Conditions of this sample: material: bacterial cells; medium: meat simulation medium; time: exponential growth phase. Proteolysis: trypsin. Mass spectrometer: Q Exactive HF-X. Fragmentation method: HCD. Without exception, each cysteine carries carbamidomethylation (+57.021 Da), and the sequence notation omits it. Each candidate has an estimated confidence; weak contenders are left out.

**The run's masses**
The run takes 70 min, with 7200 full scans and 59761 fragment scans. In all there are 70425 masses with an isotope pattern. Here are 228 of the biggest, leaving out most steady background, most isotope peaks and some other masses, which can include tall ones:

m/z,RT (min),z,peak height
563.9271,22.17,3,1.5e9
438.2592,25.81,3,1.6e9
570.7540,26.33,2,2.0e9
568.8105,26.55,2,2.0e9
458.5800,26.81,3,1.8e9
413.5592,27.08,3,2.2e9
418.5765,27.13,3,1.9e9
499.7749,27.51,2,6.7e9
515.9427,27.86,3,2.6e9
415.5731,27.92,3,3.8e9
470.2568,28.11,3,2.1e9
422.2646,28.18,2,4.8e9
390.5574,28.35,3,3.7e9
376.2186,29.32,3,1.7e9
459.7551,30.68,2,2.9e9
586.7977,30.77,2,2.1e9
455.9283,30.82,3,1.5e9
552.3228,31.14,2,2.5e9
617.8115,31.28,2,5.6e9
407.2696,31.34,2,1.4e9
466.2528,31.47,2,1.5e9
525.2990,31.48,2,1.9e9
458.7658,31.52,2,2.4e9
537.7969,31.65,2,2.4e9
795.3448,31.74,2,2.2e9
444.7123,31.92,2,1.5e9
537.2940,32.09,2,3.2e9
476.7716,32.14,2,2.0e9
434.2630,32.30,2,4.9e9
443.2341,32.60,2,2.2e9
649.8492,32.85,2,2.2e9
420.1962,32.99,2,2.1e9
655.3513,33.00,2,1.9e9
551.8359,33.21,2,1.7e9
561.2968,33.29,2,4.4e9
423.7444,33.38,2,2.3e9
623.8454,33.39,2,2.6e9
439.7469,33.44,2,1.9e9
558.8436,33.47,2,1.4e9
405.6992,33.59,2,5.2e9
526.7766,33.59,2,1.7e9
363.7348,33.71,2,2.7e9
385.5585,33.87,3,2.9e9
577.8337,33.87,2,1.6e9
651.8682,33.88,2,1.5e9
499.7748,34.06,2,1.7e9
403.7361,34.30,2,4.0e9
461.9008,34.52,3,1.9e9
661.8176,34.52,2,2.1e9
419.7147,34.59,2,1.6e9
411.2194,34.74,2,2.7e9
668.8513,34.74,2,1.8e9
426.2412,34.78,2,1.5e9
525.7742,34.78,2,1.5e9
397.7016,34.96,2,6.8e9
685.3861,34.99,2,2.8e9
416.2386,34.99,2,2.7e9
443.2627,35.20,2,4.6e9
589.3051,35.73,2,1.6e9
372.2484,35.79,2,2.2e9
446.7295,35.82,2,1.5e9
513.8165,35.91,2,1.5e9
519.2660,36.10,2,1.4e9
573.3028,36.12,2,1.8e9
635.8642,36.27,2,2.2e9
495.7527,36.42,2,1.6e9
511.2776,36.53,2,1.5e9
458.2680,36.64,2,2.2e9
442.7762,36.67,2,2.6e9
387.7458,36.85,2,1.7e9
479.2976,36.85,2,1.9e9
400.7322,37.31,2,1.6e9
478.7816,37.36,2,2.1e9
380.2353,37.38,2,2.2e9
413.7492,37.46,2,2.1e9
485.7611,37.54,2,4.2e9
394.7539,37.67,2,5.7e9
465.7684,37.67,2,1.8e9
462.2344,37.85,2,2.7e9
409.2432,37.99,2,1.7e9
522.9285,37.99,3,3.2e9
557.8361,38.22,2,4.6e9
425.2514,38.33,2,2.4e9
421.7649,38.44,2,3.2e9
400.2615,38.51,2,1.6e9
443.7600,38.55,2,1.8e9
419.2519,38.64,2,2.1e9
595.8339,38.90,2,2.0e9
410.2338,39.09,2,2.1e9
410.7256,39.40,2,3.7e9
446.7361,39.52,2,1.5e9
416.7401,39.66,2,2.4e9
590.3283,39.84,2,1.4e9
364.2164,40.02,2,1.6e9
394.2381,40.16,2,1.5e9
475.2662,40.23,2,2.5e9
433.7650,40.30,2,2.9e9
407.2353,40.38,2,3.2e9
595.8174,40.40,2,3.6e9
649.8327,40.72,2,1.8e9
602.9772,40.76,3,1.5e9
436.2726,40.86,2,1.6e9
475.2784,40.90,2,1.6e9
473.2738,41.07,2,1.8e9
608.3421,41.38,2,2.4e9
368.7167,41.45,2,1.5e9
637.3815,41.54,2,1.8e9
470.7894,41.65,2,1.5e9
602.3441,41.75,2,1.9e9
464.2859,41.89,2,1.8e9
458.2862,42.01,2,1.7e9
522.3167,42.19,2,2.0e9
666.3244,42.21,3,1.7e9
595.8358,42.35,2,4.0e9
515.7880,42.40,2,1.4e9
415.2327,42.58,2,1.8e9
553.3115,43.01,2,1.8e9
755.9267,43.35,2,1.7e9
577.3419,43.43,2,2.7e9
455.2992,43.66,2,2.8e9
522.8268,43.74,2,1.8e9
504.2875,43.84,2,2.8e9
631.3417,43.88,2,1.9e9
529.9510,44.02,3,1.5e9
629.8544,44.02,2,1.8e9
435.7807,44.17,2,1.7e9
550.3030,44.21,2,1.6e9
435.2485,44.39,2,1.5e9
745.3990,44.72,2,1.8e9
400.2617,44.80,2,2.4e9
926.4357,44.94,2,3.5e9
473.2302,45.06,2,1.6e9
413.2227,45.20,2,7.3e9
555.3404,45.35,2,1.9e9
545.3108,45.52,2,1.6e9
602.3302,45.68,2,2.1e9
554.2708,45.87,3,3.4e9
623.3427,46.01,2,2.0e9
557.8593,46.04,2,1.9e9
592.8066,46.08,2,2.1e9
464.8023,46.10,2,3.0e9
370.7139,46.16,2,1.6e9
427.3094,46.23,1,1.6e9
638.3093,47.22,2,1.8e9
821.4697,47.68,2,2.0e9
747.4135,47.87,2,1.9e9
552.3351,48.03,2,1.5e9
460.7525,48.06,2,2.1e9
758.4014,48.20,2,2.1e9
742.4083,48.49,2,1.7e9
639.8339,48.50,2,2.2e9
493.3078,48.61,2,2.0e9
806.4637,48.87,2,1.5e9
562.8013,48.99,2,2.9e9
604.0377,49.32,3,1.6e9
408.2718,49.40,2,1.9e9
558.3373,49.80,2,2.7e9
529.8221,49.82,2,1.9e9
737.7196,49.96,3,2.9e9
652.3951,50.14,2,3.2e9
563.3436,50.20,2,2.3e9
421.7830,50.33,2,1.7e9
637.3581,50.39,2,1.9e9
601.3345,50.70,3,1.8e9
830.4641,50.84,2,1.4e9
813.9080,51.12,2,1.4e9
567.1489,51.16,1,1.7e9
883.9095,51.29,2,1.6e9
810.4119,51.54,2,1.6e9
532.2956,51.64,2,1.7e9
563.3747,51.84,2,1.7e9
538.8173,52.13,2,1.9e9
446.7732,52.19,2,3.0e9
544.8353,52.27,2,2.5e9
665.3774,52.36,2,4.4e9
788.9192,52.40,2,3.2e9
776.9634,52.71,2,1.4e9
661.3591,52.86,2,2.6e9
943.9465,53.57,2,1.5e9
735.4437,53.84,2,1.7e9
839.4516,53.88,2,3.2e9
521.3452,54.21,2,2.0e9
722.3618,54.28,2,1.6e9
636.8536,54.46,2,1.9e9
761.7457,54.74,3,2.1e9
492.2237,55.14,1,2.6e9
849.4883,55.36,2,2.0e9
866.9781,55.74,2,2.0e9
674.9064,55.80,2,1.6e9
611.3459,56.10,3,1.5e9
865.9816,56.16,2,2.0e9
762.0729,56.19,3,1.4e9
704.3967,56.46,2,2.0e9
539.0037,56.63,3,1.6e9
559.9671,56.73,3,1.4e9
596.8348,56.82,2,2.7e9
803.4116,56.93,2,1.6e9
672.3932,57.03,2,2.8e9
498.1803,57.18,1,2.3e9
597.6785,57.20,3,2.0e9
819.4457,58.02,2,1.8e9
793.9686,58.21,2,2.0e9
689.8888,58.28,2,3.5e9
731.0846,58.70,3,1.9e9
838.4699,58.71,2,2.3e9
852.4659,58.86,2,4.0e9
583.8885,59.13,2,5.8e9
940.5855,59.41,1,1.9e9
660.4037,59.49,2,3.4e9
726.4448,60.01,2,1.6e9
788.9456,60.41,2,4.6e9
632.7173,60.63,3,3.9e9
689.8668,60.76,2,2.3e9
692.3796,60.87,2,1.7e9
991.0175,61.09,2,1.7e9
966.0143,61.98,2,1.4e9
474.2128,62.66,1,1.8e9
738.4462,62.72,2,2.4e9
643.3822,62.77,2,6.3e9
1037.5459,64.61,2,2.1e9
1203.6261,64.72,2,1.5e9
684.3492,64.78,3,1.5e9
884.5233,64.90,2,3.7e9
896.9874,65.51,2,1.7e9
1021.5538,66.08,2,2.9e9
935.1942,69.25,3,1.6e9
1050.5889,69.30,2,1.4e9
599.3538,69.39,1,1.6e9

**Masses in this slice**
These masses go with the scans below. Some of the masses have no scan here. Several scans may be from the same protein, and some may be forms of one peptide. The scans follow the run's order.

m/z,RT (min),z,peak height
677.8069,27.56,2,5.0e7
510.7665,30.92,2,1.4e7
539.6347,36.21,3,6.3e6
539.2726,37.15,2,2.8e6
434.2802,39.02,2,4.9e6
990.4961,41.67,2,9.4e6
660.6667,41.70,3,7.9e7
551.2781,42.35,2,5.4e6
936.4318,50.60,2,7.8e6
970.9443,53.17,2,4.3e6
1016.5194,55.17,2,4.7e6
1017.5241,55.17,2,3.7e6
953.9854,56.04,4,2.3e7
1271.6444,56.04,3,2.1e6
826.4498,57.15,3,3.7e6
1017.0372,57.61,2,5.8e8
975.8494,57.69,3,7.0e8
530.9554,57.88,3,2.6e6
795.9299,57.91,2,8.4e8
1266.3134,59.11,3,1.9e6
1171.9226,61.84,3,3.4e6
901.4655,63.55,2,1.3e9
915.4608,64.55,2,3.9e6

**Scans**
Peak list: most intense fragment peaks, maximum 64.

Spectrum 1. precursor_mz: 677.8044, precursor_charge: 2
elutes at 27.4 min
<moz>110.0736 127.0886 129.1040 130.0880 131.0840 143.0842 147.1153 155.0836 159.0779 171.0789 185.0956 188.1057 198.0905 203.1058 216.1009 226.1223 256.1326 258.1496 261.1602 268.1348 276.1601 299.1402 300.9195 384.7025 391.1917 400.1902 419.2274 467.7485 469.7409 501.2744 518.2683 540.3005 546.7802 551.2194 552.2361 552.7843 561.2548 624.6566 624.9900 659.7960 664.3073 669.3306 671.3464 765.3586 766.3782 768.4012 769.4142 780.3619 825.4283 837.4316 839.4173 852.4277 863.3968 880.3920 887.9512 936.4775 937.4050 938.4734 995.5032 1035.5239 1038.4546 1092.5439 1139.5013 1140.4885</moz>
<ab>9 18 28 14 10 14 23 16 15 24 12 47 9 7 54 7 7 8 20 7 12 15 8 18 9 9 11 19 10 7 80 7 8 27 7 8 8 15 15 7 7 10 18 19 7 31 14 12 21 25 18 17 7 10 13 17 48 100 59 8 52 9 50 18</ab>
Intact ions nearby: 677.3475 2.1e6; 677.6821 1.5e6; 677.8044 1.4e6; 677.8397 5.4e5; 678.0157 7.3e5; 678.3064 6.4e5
Top candidate: NTTTGDTLCDEK
Confidence: almost certain, 99%
From: Elongation factor G (fusA, A0A1D2JVD7)
Fragment matches:
ion	m/z
y1-H2O	129.1040
y1-NH3	130.0880
y1	147.1153
a2	188.1057
b2-H2O	198.0905
b2	216.1009
y2-H2O	258.1496
y2	276.1601
b3-H2O	299.1402
y3	391.1917
b4-H2O	400.1902
y4	551.2194
y10-H2O 2+	561.2548
y5	664.3073
y6	765.3586
y7	880.3920
y8	937.4050
y9	1038.4546
y10	1139.5013

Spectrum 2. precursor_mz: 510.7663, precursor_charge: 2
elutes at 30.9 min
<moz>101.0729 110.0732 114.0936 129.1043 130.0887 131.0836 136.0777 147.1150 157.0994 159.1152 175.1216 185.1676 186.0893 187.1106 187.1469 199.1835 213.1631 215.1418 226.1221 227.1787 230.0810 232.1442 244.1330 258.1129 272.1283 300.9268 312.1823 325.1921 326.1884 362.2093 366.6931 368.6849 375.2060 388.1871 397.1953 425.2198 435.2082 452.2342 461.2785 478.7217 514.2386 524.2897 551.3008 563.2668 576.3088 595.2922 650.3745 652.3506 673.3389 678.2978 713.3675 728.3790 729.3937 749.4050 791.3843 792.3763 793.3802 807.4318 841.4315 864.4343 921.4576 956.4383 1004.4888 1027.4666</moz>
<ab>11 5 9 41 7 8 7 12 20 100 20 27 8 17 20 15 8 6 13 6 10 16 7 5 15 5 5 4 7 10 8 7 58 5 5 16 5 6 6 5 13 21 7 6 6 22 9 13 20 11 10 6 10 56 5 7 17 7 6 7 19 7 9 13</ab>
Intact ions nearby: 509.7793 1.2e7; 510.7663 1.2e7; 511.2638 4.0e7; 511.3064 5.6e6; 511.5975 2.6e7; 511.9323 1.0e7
Top candidate: VGDPQVSYR
Confidence: almost certain, 99%
From: Elongation factor G (fusA, A0A1D2JVD7)
Fragment matches:
ion	m/z
immonium Q	101.0729
a2	129.1043
immonium Y	136.0777
b2	157.0994
y1	175.1216
a3	244.1330
b3	272.1283
PQV internal	325.1921
y6-NH3 2+	366.6931
y6 2+	375.2060
y3	425.2198
y4	524.2897
y5	652.3506
y6	749.4050
y7	864.4343
y8	921.4576

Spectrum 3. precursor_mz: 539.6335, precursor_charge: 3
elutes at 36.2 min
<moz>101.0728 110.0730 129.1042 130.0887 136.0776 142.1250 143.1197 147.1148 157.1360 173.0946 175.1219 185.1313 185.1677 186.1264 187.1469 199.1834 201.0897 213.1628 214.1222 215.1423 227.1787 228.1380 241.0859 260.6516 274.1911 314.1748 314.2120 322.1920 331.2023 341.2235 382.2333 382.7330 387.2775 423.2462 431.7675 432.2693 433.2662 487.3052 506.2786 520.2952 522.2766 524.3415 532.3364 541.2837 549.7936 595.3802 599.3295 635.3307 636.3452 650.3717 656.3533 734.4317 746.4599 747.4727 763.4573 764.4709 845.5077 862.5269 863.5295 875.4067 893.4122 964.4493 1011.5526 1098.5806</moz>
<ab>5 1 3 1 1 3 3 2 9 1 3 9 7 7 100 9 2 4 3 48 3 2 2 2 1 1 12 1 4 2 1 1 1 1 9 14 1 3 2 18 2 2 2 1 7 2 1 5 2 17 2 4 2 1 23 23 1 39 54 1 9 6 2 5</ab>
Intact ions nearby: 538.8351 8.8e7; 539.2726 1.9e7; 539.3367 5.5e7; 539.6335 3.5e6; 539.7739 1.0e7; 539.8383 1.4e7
Top candidate: QALVKLAEEDPTFR
Confidence: more likely than not, 65%
From: Elongation factor G (fusA, A0A1D2JVD7), if the peptide is right
Fragment matches:
ion	m/z
a1	101.0728
y1	175.1219
y4 2+	260.6516
y2	322.1920
y4	520.2952
y7-H2O	875.4067
y7	893.4122
y8	964.4493

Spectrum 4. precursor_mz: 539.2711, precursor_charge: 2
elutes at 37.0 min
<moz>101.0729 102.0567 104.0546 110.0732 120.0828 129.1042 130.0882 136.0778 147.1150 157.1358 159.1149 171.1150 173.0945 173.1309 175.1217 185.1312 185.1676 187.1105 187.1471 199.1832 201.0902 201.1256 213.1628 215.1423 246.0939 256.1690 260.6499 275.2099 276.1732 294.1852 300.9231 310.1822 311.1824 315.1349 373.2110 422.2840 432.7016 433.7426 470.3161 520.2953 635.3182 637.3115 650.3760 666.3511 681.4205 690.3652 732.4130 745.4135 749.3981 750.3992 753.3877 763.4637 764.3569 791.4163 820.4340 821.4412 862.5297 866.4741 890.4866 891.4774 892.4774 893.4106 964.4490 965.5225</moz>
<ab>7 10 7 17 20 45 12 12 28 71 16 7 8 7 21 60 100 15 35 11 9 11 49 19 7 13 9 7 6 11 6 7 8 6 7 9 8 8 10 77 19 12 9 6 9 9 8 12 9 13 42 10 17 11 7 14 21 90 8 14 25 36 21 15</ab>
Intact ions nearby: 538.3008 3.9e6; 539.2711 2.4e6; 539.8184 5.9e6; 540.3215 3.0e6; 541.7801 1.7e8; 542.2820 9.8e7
Top candidate: LAEEDPTFR
Confidence: almost certain, 99%
From: Elongation factor G (fusA, A0A1D2JVD7)
Fragment matches:
ion	m/z
immonium E	102.0567
immonium F	120.0828
a2	157.1358
y1	175.1217
b2	185.1312
y4 2+	260.6499
y4	520.2953
y5	635.3182
y6	764.3569
y7	893.4106
y8	964.4490

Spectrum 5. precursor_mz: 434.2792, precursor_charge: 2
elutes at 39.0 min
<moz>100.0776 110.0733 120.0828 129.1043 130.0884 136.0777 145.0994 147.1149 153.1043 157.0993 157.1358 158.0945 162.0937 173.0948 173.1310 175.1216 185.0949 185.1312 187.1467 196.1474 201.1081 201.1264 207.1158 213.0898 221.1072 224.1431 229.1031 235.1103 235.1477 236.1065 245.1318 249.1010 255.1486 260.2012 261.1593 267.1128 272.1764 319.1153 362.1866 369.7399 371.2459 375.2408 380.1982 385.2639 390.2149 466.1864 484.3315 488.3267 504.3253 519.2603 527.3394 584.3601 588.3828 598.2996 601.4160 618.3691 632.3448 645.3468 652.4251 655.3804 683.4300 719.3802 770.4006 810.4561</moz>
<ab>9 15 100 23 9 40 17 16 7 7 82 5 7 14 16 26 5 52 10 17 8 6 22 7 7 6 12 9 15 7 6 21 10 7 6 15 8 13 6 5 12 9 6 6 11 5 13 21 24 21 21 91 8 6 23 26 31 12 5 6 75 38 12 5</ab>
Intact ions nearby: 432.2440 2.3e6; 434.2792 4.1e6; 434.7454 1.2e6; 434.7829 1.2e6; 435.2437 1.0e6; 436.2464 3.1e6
Top candidate: AIVGGVVPR
Confidence: almost certain, 99%
From: Elongation factor G (fusA, A0A1D2JVD7)
Fragment matches:
ion	m/z
a2	157.1358
y1-NH3	158.0945
y1	175.1216
b2	185.1312
y2-NH3	255.1486
y2	272.1764
y3	371.2459
y5	527.3394
y6	584.3601
y7	683.4300

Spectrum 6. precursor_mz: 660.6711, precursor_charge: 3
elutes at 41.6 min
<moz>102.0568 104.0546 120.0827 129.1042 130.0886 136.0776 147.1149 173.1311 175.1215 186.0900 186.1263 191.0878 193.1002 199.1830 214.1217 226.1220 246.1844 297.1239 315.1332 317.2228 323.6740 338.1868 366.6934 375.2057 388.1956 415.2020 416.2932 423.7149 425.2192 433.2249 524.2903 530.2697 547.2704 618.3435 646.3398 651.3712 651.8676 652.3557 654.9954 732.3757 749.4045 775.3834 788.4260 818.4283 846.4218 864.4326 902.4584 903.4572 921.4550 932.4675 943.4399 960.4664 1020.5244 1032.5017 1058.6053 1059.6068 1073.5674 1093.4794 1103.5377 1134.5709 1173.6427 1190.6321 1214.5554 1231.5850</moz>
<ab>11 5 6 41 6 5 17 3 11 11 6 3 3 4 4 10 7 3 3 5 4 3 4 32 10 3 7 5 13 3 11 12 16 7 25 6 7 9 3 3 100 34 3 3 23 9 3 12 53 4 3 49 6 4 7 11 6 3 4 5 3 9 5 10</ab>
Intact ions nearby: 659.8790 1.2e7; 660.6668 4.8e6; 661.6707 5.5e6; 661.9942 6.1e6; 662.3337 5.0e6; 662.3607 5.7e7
Compared with scan 2, the neutral mass is about 959.47 Da heavier. Recurring here: that scan's y1, y3, y4, y5, y6, y6 2+, y7 and y8. Shifted by that mass: that scan's b3 to 1231.5850 (b11 here).
Top candidate: REFNVEANVGDPQVSYR
Confidence: highly likely, 90%
From: Elongation factor G (fusA, A0A1D2JVD7)
Fragment matches:
ion	m/z
immonium E	102.0568
immonium F	120.0827
immonium Y	136.0776
y1	175.1215
AN internal	186.0900
NV-CO internal	186.1263
NV internal	214.1217
PQ internal	226.1220
EAN-H2O internal	297.1239
EAN internal	315.1332
b5 2+	323.6740
y2	338.1868
y6-NH3 2+	366.6934
y6 2+	375.2057
b6 2+	388.1956
b7-NH3 2+	415.2020
b7 2+	423.7149
y3	425.2192
b3	433.2249
y4	524.2903
b9 2+	530.2697
b4	547.2704
a5	618.3435
b5	646.3398
y5	652.3557
precursor-NH3 3+	654.9954
y6-NH3	732.3757
y6	749.4045
b6	775.3834
a7	818.4283
b7	846.4218
y7	864.4326
y8	921.4550
a8	932.4675
b8-NH3	943.4399
b8	960.4664
y9	1020.5244
y10	1134.5709
b11-NH3	1214.5554
b11	1231.5850

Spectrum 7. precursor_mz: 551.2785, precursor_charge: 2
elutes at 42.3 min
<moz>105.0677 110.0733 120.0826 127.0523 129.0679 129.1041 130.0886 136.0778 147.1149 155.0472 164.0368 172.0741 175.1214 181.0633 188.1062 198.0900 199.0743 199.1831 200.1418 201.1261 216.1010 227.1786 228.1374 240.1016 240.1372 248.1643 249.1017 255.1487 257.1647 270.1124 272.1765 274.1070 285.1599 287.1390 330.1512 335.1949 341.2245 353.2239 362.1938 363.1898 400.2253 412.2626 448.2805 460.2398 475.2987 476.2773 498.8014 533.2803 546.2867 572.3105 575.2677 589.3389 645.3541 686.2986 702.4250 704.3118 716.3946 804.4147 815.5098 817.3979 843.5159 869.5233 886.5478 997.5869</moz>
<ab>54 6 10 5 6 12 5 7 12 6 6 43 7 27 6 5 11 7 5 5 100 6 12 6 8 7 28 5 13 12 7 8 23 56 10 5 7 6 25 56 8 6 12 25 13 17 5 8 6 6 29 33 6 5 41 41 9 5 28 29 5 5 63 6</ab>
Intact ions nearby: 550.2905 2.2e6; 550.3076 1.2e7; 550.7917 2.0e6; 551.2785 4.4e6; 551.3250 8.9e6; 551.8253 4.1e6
Top candidate: GNILEN(deam)GMPR
Confidence: almost certain, 99%
From: Carboxylesterase (yodD, A0A1D2KER2)
Fragment matches:
ion	m/z
b2-NH3	155.0472
b2	172.0741
y1	175.1214
y2-NH3	255.1487
a3	257.1647
y2	272.1765
b3	285.1599
NIL internal	341.2245
y4	460.2398
y5	575.2677
y6-H2O	686.2986
y6	704.3118
y7	817.3979

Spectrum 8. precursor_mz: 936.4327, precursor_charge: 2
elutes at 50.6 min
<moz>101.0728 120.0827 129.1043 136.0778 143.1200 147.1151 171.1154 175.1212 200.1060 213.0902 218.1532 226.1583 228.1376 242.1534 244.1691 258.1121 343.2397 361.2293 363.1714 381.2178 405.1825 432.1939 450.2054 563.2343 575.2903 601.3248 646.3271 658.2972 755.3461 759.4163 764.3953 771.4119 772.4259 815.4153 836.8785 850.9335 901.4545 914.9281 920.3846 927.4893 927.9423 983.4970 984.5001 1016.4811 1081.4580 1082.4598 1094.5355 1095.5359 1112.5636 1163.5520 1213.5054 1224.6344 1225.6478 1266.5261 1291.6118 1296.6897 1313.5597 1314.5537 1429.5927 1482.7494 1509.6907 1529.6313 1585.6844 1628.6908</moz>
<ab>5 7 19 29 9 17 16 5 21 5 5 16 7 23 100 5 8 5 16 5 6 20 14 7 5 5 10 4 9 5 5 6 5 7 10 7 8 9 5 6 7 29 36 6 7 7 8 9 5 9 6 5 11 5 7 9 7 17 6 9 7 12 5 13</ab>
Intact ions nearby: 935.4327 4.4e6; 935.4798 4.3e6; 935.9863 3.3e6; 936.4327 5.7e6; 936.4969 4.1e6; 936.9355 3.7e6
Top candidate: (carb)-GVYSMQFDHYEEVPK
Confidence: highly likely, 85%
From: Elongation factor G (fusA, A0A1D2JVD7)
Fragment matches:
ion	m/z
immonium Q	101.0728
immonium F	120.0827
y1-H2O	129.1043
immonium Y	136.0778
y1	147.1151
b2	200.1060
y2-H2O	226.1583
y2	244.1691
y3	343.2397
b3	363.1714
b4-H2O	432.1939
b4	450.2054
b5-H2O	563.2343
y5	601.3248
y12 2+	755.3461
y6	764.3953
y13 2+	836.8785
y7	901.4545
y8	1016.4811
y9	1163.5520
y10	1291.6118
y12	1509.6907
b12	1529.6313
b13	1628.6908

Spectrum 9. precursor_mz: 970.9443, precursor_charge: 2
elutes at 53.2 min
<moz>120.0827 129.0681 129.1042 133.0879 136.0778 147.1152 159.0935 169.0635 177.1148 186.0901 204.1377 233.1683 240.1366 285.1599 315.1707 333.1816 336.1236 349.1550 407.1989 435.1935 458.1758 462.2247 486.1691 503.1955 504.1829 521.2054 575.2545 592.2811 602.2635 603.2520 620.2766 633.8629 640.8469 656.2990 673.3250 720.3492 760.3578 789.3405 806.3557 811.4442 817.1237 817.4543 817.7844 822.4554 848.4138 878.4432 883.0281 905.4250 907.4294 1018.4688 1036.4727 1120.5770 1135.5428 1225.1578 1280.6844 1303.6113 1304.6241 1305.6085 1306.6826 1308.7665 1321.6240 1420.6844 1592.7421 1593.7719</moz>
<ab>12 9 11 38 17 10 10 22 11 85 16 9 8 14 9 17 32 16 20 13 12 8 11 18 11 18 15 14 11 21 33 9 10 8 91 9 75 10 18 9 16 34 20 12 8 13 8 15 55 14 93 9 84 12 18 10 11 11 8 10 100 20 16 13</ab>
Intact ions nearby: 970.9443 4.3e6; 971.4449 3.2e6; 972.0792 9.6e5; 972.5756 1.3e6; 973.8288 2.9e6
Top candidate: GQYGDVWVEFSPNEEGK
Confidence: highly likely, 90%
From: Elongation factor G (fusA, A0A1D2JVD7)
Fragment matches:
ion	m/z
immonium F	120.0827
y1-H2O	129.1042
immonium Y	136.0778
y1	147.1152
immonium W	159.0935
b2-NH3	169.0635
b2	186.0901
y2	204.1377
y3-H2O	315.1707
y3	333.1816
YGD internal	336.1236
b3	349.1550
YGDV internal	435.1935
y4	462.2247
b5-H2O	503.1955
b5-NH3	504.1829
b5	521.2054
a6	592.2811
b6-H2O	602.2635
b6-NH3	603.2520
b6	620.2766
y6-NH3	656.2990
y6	673.3250
y7	760.3578
b7	806.3557
b8	905.4250
y8	907.4294
y9-H2O	1018.4688
y9	1036.4727
y10	1135.5428
y11-H2O	1303.6113
y11-H2O iso1	1304.6241
y11	1321.6240
y12	1420.6844
y14	1592.7421

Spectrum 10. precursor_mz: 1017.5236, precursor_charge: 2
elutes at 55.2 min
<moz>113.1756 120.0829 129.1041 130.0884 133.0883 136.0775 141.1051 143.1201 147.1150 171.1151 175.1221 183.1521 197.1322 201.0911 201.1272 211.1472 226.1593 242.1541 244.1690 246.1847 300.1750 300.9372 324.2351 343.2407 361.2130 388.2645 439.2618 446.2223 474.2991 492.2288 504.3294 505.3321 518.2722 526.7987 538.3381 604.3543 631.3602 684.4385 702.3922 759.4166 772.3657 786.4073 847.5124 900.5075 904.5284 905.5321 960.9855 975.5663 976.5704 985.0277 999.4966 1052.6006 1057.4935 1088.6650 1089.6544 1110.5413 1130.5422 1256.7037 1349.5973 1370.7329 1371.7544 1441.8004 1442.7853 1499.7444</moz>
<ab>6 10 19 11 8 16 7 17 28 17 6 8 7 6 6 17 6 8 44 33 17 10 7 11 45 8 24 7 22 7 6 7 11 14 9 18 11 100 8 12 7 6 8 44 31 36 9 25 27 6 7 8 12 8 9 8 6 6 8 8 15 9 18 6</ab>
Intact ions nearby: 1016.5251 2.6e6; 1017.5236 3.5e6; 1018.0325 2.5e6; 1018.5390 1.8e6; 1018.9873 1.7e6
Top candidate: GLADSMAN(deam)GQLAGYPLIDVK
Confidence: more likely than not, 75%
From: Elongation factor G (fusA, A0A1D2JVD7), if the peptide is right
Fragment matches:
ion	m/z
y1-H2O	129.1041
y1-NH3	130.0884
immonium Y	136.0775
a2	143.1201
y1	147.1150
b2	171.1151
b3	242.1541
y2	246.1847
PLI internal	324.2351
y3	361.2130
PLID internal	439.2618
y4	474.2991
y6	684.4385
y7	847.5124
y8	904.5284
y9	975.5663
y9 iso1	976.5704
y12-NH3	1256.7037
y14-H2O	1441.8004
y14-NH3	1442.7853

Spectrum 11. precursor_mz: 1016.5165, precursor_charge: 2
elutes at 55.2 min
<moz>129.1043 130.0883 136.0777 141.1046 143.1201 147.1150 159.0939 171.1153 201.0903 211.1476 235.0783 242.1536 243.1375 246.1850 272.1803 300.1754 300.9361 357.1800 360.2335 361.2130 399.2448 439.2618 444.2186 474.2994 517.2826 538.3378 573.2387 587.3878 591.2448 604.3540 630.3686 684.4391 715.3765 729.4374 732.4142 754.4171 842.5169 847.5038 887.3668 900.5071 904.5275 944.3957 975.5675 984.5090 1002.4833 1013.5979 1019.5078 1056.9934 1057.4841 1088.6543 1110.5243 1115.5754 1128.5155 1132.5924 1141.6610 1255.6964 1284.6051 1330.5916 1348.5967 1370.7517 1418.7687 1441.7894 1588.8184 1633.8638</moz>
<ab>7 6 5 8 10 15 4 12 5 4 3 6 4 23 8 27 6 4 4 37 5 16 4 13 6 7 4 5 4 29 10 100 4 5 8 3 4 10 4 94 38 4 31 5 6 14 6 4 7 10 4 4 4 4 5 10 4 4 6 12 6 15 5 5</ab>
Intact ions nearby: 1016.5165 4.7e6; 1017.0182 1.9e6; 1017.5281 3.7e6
Top candidate: GLADSM(ox)AN(-nh3)GQLAGYPLIDVK
Confidence: about even, 50%
Alternative assignments: GLADSM(ox)ANGQ(-nh3)LAGYPLIDVK (less likely, 25%)
Positional isomers that this scan does not fully resolve.
From: Elongation factor G (fusA, A0A1D2JVD7), if the peptide is right
Fragment matches for the first candidate:
ion	m/z
y1-H2O	129.1043
y1-NH3	130.0883
immonium Y	136.0777
a2	143.1201
y1	147.1150
b2	171.1153
PL internal	211.1476
SM(ox) internal	235.0783
b3	242.1536
y2	246.1850
b4	357.1800
y3	361.2130
PLID internal	439.2618
b5	444.2186
y4	474.2994
b6-H2O	573.2387
y5	587.3878
y6	684.4391
y7	847.5038
y8	904.5275
b10	944.3957
y9	975.5675
b11	1057.4841
y10	1088.6543
b12	1128.5155
b14-CH4SO	1284.6051
b14-H2O	1330.5916
b14	1348.5967
y13	1370.7517
y14	1441.7894
y15	1588.8184

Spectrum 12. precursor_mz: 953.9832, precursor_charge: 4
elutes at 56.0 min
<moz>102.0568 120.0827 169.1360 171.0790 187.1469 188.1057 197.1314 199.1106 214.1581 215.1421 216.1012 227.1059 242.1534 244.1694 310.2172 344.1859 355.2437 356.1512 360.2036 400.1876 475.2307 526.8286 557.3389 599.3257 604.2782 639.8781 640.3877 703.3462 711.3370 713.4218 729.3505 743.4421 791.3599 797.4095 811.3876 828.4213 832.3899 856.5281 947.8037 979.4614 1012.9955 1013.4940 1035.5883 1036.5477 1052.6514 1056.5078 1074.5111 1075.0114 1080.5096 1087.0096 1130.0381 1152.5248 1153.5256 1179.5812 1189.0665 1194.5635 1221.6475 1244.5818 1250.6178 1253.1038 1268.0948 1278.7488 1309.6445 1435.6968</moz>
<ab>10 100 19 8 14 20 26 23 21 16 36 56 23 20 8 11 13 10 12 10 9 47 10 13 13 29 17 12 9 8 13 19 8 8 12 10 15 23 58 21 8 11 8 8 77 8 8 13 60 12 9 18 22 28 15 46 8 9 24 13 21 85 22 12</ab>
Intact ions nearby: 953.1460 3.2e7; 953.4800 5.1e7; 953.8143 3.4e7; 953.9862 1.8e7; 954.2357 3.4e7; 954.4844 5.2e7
Top candidate: NTTTGDTLCDEKHPVILESM(ox)EFPEPVISVAIEPK
Confidence: highly likely, 90%
From: Elongation factor G (fusA, A0A1D2JVD7)
Fragment matches:
ion	m/z
immonium E	102.0568
immonium F	120.0827
a2	188.1057
b2	216.1012
y2	244.1694
PVI internal	310.2172
b4-H2O	400.1876
y10 2+	526.8286
y5	557.3389
y12 2+	639.8781
y7	743.4421
y8	856.5281
b18 2+	1012.9955
b18 2+ iso1	1013.4940
y10	1052.6514
b19 2+	1056.5078
b20 2+	1130.0381
b21 2+	1194.5635
b22 2+	1268.0948
y12	1278.7488
Probable second peptide in the scan: TLEEGQAVTFEVEDGQR/2 at m/z 954.47, with b2 215.1421, b3 344.1859, y3 360.2036, y4 475.2307, y5 604.2782, y6 703.3462, b7 729.3505, b8 828.4213, y7 832.3899, y8 979.4614, y9 1080.5096, y10 1179.5812, y11 1250.6178, y13 1435.6968

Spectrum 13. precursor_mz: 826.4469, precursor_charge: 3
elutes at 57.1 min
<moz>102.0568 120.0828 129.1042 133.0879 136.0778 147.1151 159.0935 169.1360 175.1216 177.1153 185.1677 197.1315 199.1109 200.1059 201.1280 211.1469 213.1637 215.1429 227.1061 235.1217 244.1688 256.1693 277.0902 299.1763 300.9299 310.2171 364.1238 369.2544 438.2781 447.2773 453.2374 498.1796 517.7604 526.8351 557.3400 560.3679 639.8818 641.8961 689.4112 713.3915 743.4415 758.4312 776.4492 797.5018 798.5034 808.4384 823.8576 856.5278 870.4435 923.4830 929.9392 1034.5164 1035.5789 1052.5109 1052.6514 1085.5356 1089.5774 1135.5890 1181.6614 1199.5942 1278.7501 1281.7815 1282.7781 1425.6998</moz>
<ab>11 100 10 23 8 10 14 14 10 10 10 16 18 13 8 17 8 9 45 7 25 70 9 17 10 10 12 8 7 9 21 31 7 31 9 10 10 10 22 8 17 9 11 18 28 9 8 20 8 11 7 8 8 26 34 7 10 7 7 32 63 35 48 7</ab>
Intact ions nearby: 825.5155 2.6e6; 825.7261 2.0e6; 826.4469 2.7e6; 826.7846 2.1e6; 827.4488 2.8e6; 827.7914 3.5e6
Relative to scan 12, this peptide measures about 1335.58 Da lighter. The peaks in common include scan 12's y2, y5, y7, y8, y10, y10 2+, y12 and y12 2+.
Top candidate: HPVILESM(ox)EFPEPVISVAIEPK
Confidence: almost certain, 99%
From: Elongation factor G (fusA, A0A1D2JVD7)
Fragment matches:
ion	m/z
immonium E	102.0568
immonium F	120.0828
y1-H2O	129.1042
y1	147.1151
b2	235.1217
y2	244.1688
PVI internal	310.2171
ESM(ox) internal	364.1238
b4	447.2773
b8-H2O 2+	453.2374
b9-H2O 2+	517.7604
y10 2+	526.8351
y5	557.3400
b5	560.3679
y12 2+	639.8818
b6	689.4112
y7	743.4415
b7-H2O	758.4312
b7	776.4492
y8	856.5278
b8	923.4830
b9-H2O	1034.5164
b9	1052.5109
y10	1052.6514
b10-CH4SO	1135.5890
b10	1199.5942
y12	1278.7501
b12	1425.6998

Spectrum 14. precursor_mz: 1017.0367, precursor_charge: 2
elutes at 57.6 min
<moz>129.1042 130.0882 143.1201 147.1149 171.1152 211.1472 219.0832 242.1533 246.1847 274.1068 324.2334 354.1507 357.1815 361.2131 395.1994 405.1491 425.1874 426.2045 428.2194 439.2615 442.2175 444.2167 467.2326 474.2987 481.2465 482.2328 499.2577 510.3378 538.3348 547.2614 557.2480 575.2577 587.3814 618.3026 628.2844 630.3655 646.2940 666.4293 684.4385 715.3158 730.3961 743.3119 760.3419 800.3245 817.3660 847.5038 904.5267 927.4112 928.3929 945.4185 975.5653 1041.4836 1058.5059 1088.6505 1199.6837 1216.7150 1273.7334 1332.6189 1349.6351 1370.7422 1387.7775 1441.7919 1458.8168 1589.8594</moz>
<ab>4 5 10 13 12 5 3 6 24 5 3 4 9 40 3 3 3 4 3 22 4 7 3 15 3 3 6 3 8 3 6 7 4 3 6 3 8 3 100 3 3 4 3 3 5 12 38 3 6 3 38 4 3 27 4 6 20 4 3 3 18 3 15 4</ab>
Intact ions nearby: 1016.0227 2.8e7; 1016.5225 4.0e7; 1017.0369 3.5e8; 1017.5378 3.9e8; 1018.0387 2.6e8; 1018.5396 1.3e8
Top candidate: GLADSMANGQLAGYPLIDVK
Confidence: almost certain, 99%
From: Elongation factor G (fusA, A0A1D2JVD7)
Fragment matches:
ion	m/z
y1-H2O	129.1042
y1-NH3	130.0882
a2	143.1201
y1	147.1149
b2	171.1152
PL internal	211.1472
SM internal	219.0832
b3	242.1533
y2	246.1847
ADS internal	274.1068
PLI internal	324.2334
b4	357.1815
y3	361.2131
ADSM internal	405.1491
b5-H2O	426.2045
PLID internal	439.2615
b5	444.2167
y4	474.2987
PLIDV internal	538.3348
a6	547.2614
b6-H2O	557.2480
b6	575.2577
y5	587.3814
a7	618.3026
b7-H2O	628.2844
b7	646.2940
y6-H2O	666.4293
y6	684.4385
b8-NH3	743.3119
b8	760.3419
b9	817.3660
y7	847.5038
y8	904.5267
b10-H2O	927.4112
b10-NH3	928.3929
b10	945.4185
y9	975.5653
b11-NH3	1041.4836
b11	1058.5059
y10	1088.6505
y11-NH3	1199.6837
y11	1216.7150
y12	1273.7334
b14-NH3	1332.6189
b14	1349.6351
y13-NH3	1370.7422
y13	1387.7775
y14-NH3	1441.7919
y14	1458.8168
y15	1589.8594

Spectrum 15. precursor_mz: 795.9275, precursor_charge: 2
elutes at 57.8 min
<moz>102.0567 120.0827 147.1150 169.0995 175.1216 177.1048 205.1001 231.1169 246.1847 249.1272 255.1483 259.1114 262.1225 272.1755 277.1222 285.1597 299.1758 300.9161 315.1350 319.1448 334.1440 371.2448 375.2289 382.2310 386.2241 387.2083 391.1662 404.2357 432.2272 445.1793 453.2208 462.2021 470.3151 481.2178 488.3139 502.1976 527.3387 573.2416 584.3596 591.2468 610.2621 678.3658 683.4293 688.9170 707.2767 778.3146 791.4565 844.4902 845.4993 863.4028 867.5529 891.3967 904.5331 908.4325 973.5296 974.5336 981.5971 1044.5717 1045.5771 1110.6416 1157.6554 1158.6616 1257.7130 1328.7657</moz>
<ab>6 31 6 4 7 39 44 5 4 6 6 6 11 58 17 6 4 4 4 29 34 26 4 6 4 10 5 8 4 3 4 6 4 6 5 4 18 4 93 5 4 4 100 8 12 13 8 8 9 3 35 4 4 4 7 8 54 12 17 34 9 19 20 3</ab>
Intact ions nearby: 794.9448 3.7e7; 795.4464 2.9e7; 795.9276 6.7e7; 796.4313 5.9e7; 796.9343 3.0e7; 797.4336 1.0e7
Relative to scan 5, the neutral mass is about 723.30 Da heavier. Recurring here: scan 5's y1, y2, y3, y5, y6 and y7. Moved by the same mass: scan 5's b2 to 908.4325 (b8 here).
Top candidate: GFEFENAIVGGVVPR
Confidence: almost certain, 99%
From: Elongation factor G (fusA, A0A1D2JVD7)
Fragment matches:
ion	m/z
immonium E	102.0567
immonium F	120.0827
y1	175.1216
a2	177.1048
b2	205.1001
FE-CO internal	249.1272
y2-NH3	255.1483
FE-H2O internal	259.1114
y2	272.1755
FE internal	277.1222
NAI internal	299.1758
ENA internal	315.1350
b3	334.1440
y3	371.2448
FEN internal	391.1662
a4	453.2208
FENA internal	462.2021
y4	470.3151
b4	481.2178
y5	527.3387
y6	584.3596
b5	610.2621
y7	683.4293
b6-NH3	707.2767
b7-NH3	778.3146
y9	867.5529
b8-NH3	891.3967
b8	908.4325
y10	981.5971
y11	1110.6416
y12	1257.7130
Probable second peptide in the scan: FNGILAEGAEVIEVK/2 at m/z 794.94, with y1 147.1150, y2 246.1847, b2 262.1225, b3 319.1448, y3 375.2289, b4 432.2272, y4 488.3139, y8 844.4902, y9 973.5296, y10 1044.5717, y11 1157.6554

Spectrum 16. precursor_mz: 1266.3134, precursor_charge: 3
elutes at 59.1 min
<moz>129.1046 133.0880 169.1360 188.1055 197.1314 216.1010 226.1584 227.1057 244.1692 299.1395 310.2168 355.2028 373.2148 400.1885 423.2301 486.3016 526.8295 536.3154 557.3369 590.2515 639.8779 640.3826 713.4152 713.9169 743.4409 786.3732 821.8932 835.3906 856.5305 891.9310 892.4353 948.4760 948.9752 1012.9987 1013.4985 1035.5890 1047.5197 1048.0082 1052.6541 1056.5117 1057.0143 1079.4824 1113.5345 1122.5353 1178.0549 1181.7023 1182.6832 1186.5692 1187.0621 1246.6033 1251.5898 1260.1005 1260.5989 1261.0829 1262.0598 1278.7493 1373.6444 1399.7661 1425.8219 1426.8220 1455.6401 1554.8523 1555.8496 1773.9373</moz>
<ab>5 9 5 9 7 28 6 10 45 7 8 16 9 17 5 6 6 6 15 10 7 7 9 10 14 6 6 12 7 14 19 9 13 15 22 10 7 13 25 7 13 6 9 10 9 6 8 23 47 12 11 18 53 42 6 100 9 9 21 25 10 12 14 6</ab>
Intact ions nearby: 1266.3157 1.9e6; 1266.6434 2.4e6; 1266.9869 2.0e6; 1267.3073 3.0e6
Against scan 12, this peptide measures about 15.99 Da lighter. Shared peaks include that scan's y2, y5, y7, y8, y10, y10 2+, y12 and y12 2+. Shifted by that mass, divided by the ion's charge: scan 12's b21 2+ to 1186.5692, b22 2+ to 1260.1005.
Top candidate: NTTTGDTLCDEKHPVILESMEFPEPVISVAIEPK
Confidence: almost certain, 99%
From: Elongation factor G (fusA, A0A1D2JVD7)
Fragment matches:
ion	m/z
y1-H2O	129.1046
PV-CO internal	169.1360
a2	188.1055
PV internal	197.1314
b2	216.1010
y2-H2O	226.1584
PE internal	227.1057
y2	244.1692
b3-H2O	299.1395
PVI internal	310.2168
y3-H2O	355.2028
y3	373.2148
b4-H2O	400.1885
PEPV internal	423.2301
y4	486.3016
y10 2+	526.8295
PEPVI internal	536.3154
y5	557.3369
b6	590.2515
y12 2+	639.8779
y12 2+ iso1	640.3826
y13 2+	713.4152
y13 2+ iso1	713.9169
y7	743.4409
b8-H2O	786.3732
b15 2+	835.3906
y8	856.5305
b16 2+	891.9310
b16 2+ iso1	892.4353
b17 2+	948.4760
b17 2+ iso1	948.9752
b18 2+	1012.9987
b18 2+ iso1	1013.4985
b19-H2O 2+	1047.5197
b19-NH3 2+	1048.0082
y10	1052.6541
b19 2+	1056.5117
b19 2+ iso1	1057.0143
b21-NH3 2+	1178.0549
y11	1181.7023
b21 2+	1186.5692
b21 2+ iso1	1187.0621
b22-NH3 2+	1251.5898
b22 2+	1260.1005
b22 2+ iso1	1260.5989
y12	1278.7493
y13	1425.8219
y13 iso1	1426.8220
b13-H2O	1455.6401
y14	1554.8523
y14 iso1	1555.8496

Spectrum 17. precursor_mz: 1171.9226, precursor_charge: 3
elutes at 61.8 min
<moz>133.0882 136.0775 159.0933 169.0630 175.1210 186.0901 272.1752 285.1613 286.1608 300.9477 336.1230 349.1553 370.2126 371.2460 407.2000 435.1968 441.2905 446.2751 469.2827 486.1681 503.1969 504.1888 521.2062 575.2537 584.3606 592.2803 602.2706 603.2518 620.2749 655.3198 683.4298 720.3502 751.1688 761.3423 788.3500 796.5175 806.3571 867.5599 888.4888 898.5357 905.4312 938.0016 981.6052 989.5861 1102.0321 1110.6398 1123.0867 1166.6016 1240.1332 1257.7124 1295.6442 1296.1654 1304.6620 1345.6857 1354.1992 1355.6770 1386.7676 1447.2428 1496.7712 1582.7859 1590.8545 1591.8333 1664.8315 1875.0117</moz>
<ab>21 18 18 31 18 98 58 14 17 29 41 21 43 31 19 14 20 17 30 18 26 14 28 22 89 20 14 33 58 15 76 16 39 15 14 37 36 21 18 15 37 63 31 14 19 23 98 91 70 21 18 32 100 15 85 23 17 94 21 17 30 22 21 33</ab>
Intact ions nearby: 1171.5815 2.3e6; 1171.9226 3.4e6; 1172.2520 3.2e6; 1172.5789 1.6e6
Top candidate: GQYGDVWVEFSPNEEGKGFEFENAIVGGVVPR with an M+1 precursor
Confidence: almost certain, 99%
From: Elongation factor G (fusA, A0A1D2JVD7)
Fragment matches:
ion	m/z
immonium Y	136.0775
immonium W	159.0933
b2-NH3	169.0630
y1	175.1210
b2	186.0901
y2	272.1752
VW internal	286.1608
YGD internal	336.1230
b3	349.1553
y3	371.2460
YGDV internal	435.1968
b5-H2O	503.1969
b5	521.2062
y6	584.3606
a6	592.2803
b6-H2O	602.2706
b6-NH3	603.2518
b6	620.2749
y7	683.4298
b7-H2O	788.3500
y8	796.5175
b7	806.3571
y9	867.5599
y17 2+	888.4888
b8	905.4312
y10	981.6052
y11	1110.6398
y21 2+	1123.0867
y22 2+	1166.6016
y23 2+	1240.1332
y12	1257.7124
y24-H2O 2+	1295.6442
y24 2+	1304.6620
y25-NH3 2+	1345.6857
y25 2+	1354.1992
y13	1386.7676
y26 2+	1447.2428
y27 2+	1496.7712
y29 2+	1582.7859
y15	1590.8545

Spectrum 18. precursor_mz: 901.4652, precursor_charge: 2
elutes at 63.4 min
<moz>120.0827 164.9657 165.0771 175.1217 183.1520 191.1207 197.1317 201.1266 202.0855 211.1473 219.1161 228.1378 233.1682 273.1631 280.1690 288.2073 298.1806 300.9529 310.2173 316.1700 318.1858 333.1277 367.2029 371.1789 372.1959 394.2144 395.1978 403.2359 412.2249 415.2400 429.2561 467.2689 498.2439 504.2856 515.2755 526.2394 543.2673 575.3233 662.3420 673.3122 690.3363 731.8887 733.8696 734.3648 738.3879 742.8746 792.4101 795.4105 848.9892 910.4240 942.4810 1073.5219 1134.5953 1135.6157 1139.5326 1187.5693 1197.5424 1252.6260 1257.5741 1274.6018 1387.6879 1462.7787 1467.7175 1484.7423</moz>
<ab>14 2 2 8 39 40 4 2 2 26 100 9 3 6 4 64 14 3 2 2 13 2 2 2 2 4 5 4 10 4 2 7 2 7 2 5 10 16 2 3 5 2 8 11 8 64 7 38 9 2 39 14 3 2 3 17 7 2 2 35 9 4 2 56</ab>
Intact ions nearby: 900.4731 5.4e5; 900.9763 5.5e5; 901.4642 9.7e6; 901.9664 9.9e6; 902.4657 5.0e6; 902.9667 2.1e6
Top candidate: AFVPLSNMFGYATDLR
Confidence: almost certain, 99%
From: Elongation factor G (fusA, A0A1D2JVD7)
Fragment matches:
ion	m/z
immonium F	120.0827
y1	175.1217
PL-CO internal	183.1520
a2	191.1207
VP internal	197.1317
LS internal	201.1266
SN internal	202.0855
PL internal	211.1473
b2	219.1161
PLS-H2O internal	280.1690
y2	288.2073
PLS internal	298.1806
VPL internal	310.2173
b3	318.1858
SNM internal	333.1277
y3	403.2359
PLSN internal	412.2249
b4	415.2400
y4	504.2856
PLSNM internal	543.2673
y5	575.3233
PLSNMF internal	690.3363
y13-H2O 2+	733.8696
y13-NH3 2+	734.3648
y6	738.3879
y13 2+	742.8746
y14 2+	792.4101
y7	795.4105
y8	942.4810
y9	1073.5219
y10	1187.5693
y11-NH3	1257.5741
y11	1274.6018
y12	1387.6879
y13-NH3	1467.7175
y13	1484.7423

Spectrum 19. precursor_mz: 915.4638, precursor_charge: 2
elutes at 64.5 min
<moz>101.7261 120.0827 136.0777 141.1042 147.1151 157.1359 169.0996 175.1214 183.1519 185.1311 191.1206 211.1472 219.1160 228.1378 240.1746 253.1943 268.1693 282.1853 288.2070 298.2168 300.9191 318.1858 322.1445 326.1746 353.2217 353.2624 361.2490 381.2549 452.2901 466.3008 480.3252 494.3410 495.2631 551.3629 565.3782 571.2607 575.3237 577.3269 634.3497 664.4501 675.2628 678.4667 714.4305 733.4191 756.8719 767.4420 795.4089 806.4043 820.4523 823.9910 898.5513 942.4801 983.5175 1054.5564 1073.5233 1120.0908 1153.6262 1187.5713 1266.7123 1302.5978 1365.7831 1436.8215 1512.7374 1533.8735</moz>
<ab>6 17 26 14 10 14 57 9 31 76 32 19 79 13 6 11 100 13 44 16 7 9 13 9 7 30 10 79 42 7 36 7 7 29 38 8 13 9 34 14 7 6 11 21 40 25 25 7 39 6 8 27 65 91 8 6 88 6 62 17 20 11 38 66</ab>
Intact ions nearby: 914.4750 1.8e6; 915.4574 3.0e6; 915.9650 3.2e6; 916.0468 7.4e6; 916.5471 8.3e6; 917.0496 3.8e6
Relative to scan 18, this peptide measures about 28.00 Da heavier. Shared peaks include scan 18's b3, y1, y2, y5, y7, y8, y9 and y10. Moved by the same mass, divided by the ion's charge: scan 18's y11 to 1302.5978, y13 to 1512.7374, y13 2+ to 756.8719, y14 2+ to 806.4043.
Top candidate: AFVPLS(fo)NMFGYATDLR
Confidence: highly likely, 90%
From: Elongation factor G (fusA, A0A1D2JVD7)
Fragment matches:
ion	m/z
immonium F	120.0827
immonium Y	136.0777
y1	175.1214
a2	191.1206
b2	219.1160
y2	288.2070
b3	318.1858
PLS(fo) internal	326.1746
PLS(fo)NM internal	571.2607
y5	575.3237
y13 2+	756.8719
y7	795.4089
y14 2+	806.4043
y8	942.4801
y9	1073.5233
y10	1187.5713
y11	1302.5978
y13	1512.7374

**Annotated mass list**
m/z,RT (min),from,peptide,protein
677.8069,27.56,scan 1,NTTTGDTLCDEK,fusA
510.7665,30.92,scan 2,VGDPQVSYR,fusA
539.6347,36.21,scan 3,QALVKLAEEDPTFR (uncertain),"fusA, if the peptide is right"
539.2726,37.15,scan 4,LAEEDPTFR,fusA
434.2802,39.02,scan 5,AIVGGVVPR,fusA
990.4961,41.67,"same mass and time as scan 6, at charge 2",REFNVEANVGDPQVSYR,fusA
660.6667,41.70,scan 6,REFNVEANVGDPQVSYR,fusA
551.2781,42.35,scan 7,GNILEN(deam)GMPR,yodD
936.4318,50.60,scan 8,(carb)-GVYSMQFDHYEEVPK,fusA
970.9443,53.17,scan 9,GQYGDVWVEFSPNEEGK,fusA
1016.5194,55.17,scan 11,GLADSM(ox)AN(-nh3)GQLAGYPLIDVK (only a guess),"fusA, if the peptide is right"
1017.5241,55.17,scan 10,GLADSMAN(deam)GQLAGYPLIDVK (uncertain),"fusA, if the peptide is right"
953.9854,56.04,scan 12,NTTTGDTLCDEKHPVILESM(ox)EFPEPVISVAIEPK,fusA
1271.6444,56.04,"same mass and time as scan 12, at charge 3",NTTTGDTLCDEKHPVILESM(ox)EFPEPVISVAIEPK,fusA
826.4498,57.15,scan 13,HPVILESM(ox)EFPEPVISVAIEPK,fusA
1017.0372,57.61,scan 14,GLADSMANGQLAGYPLIDVK,fusA
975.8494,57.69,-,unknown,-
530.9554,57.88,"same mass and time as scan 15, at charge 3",GFEFENAIVGGVVPR,fusA
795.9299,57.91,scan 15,GFEFENAIVGGVVPR,fusA
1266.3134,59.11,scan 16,NTTTGDTLCDEKHPVILESMEFPEPVISVAIEPK,fusA
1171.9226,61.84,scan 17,GQYGDVWVEFSPNEEGKGFEFENAIVGGVVPR with an M+1 precursor,fusA
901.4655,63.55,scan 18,AFVPLSNMFGYATDLR,fusA
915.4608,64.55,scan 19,AFVPLS(fo)NMFGYATDLR,fusA

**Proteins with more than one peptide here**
- Scans 1, 2, 4, 5, 6, 8, 9, 12, 13, 14, 15, 16, 17, 18 and 19: 13 peptides of Elongation factor G (fusA, A0A1D2JVD7). These scans cover residues 380-413, 428-436, 465-481, 502-533, 542-561, 642-657 and 664-678 of its 691 residues. Scans 3, 10 and 11 may belong here too.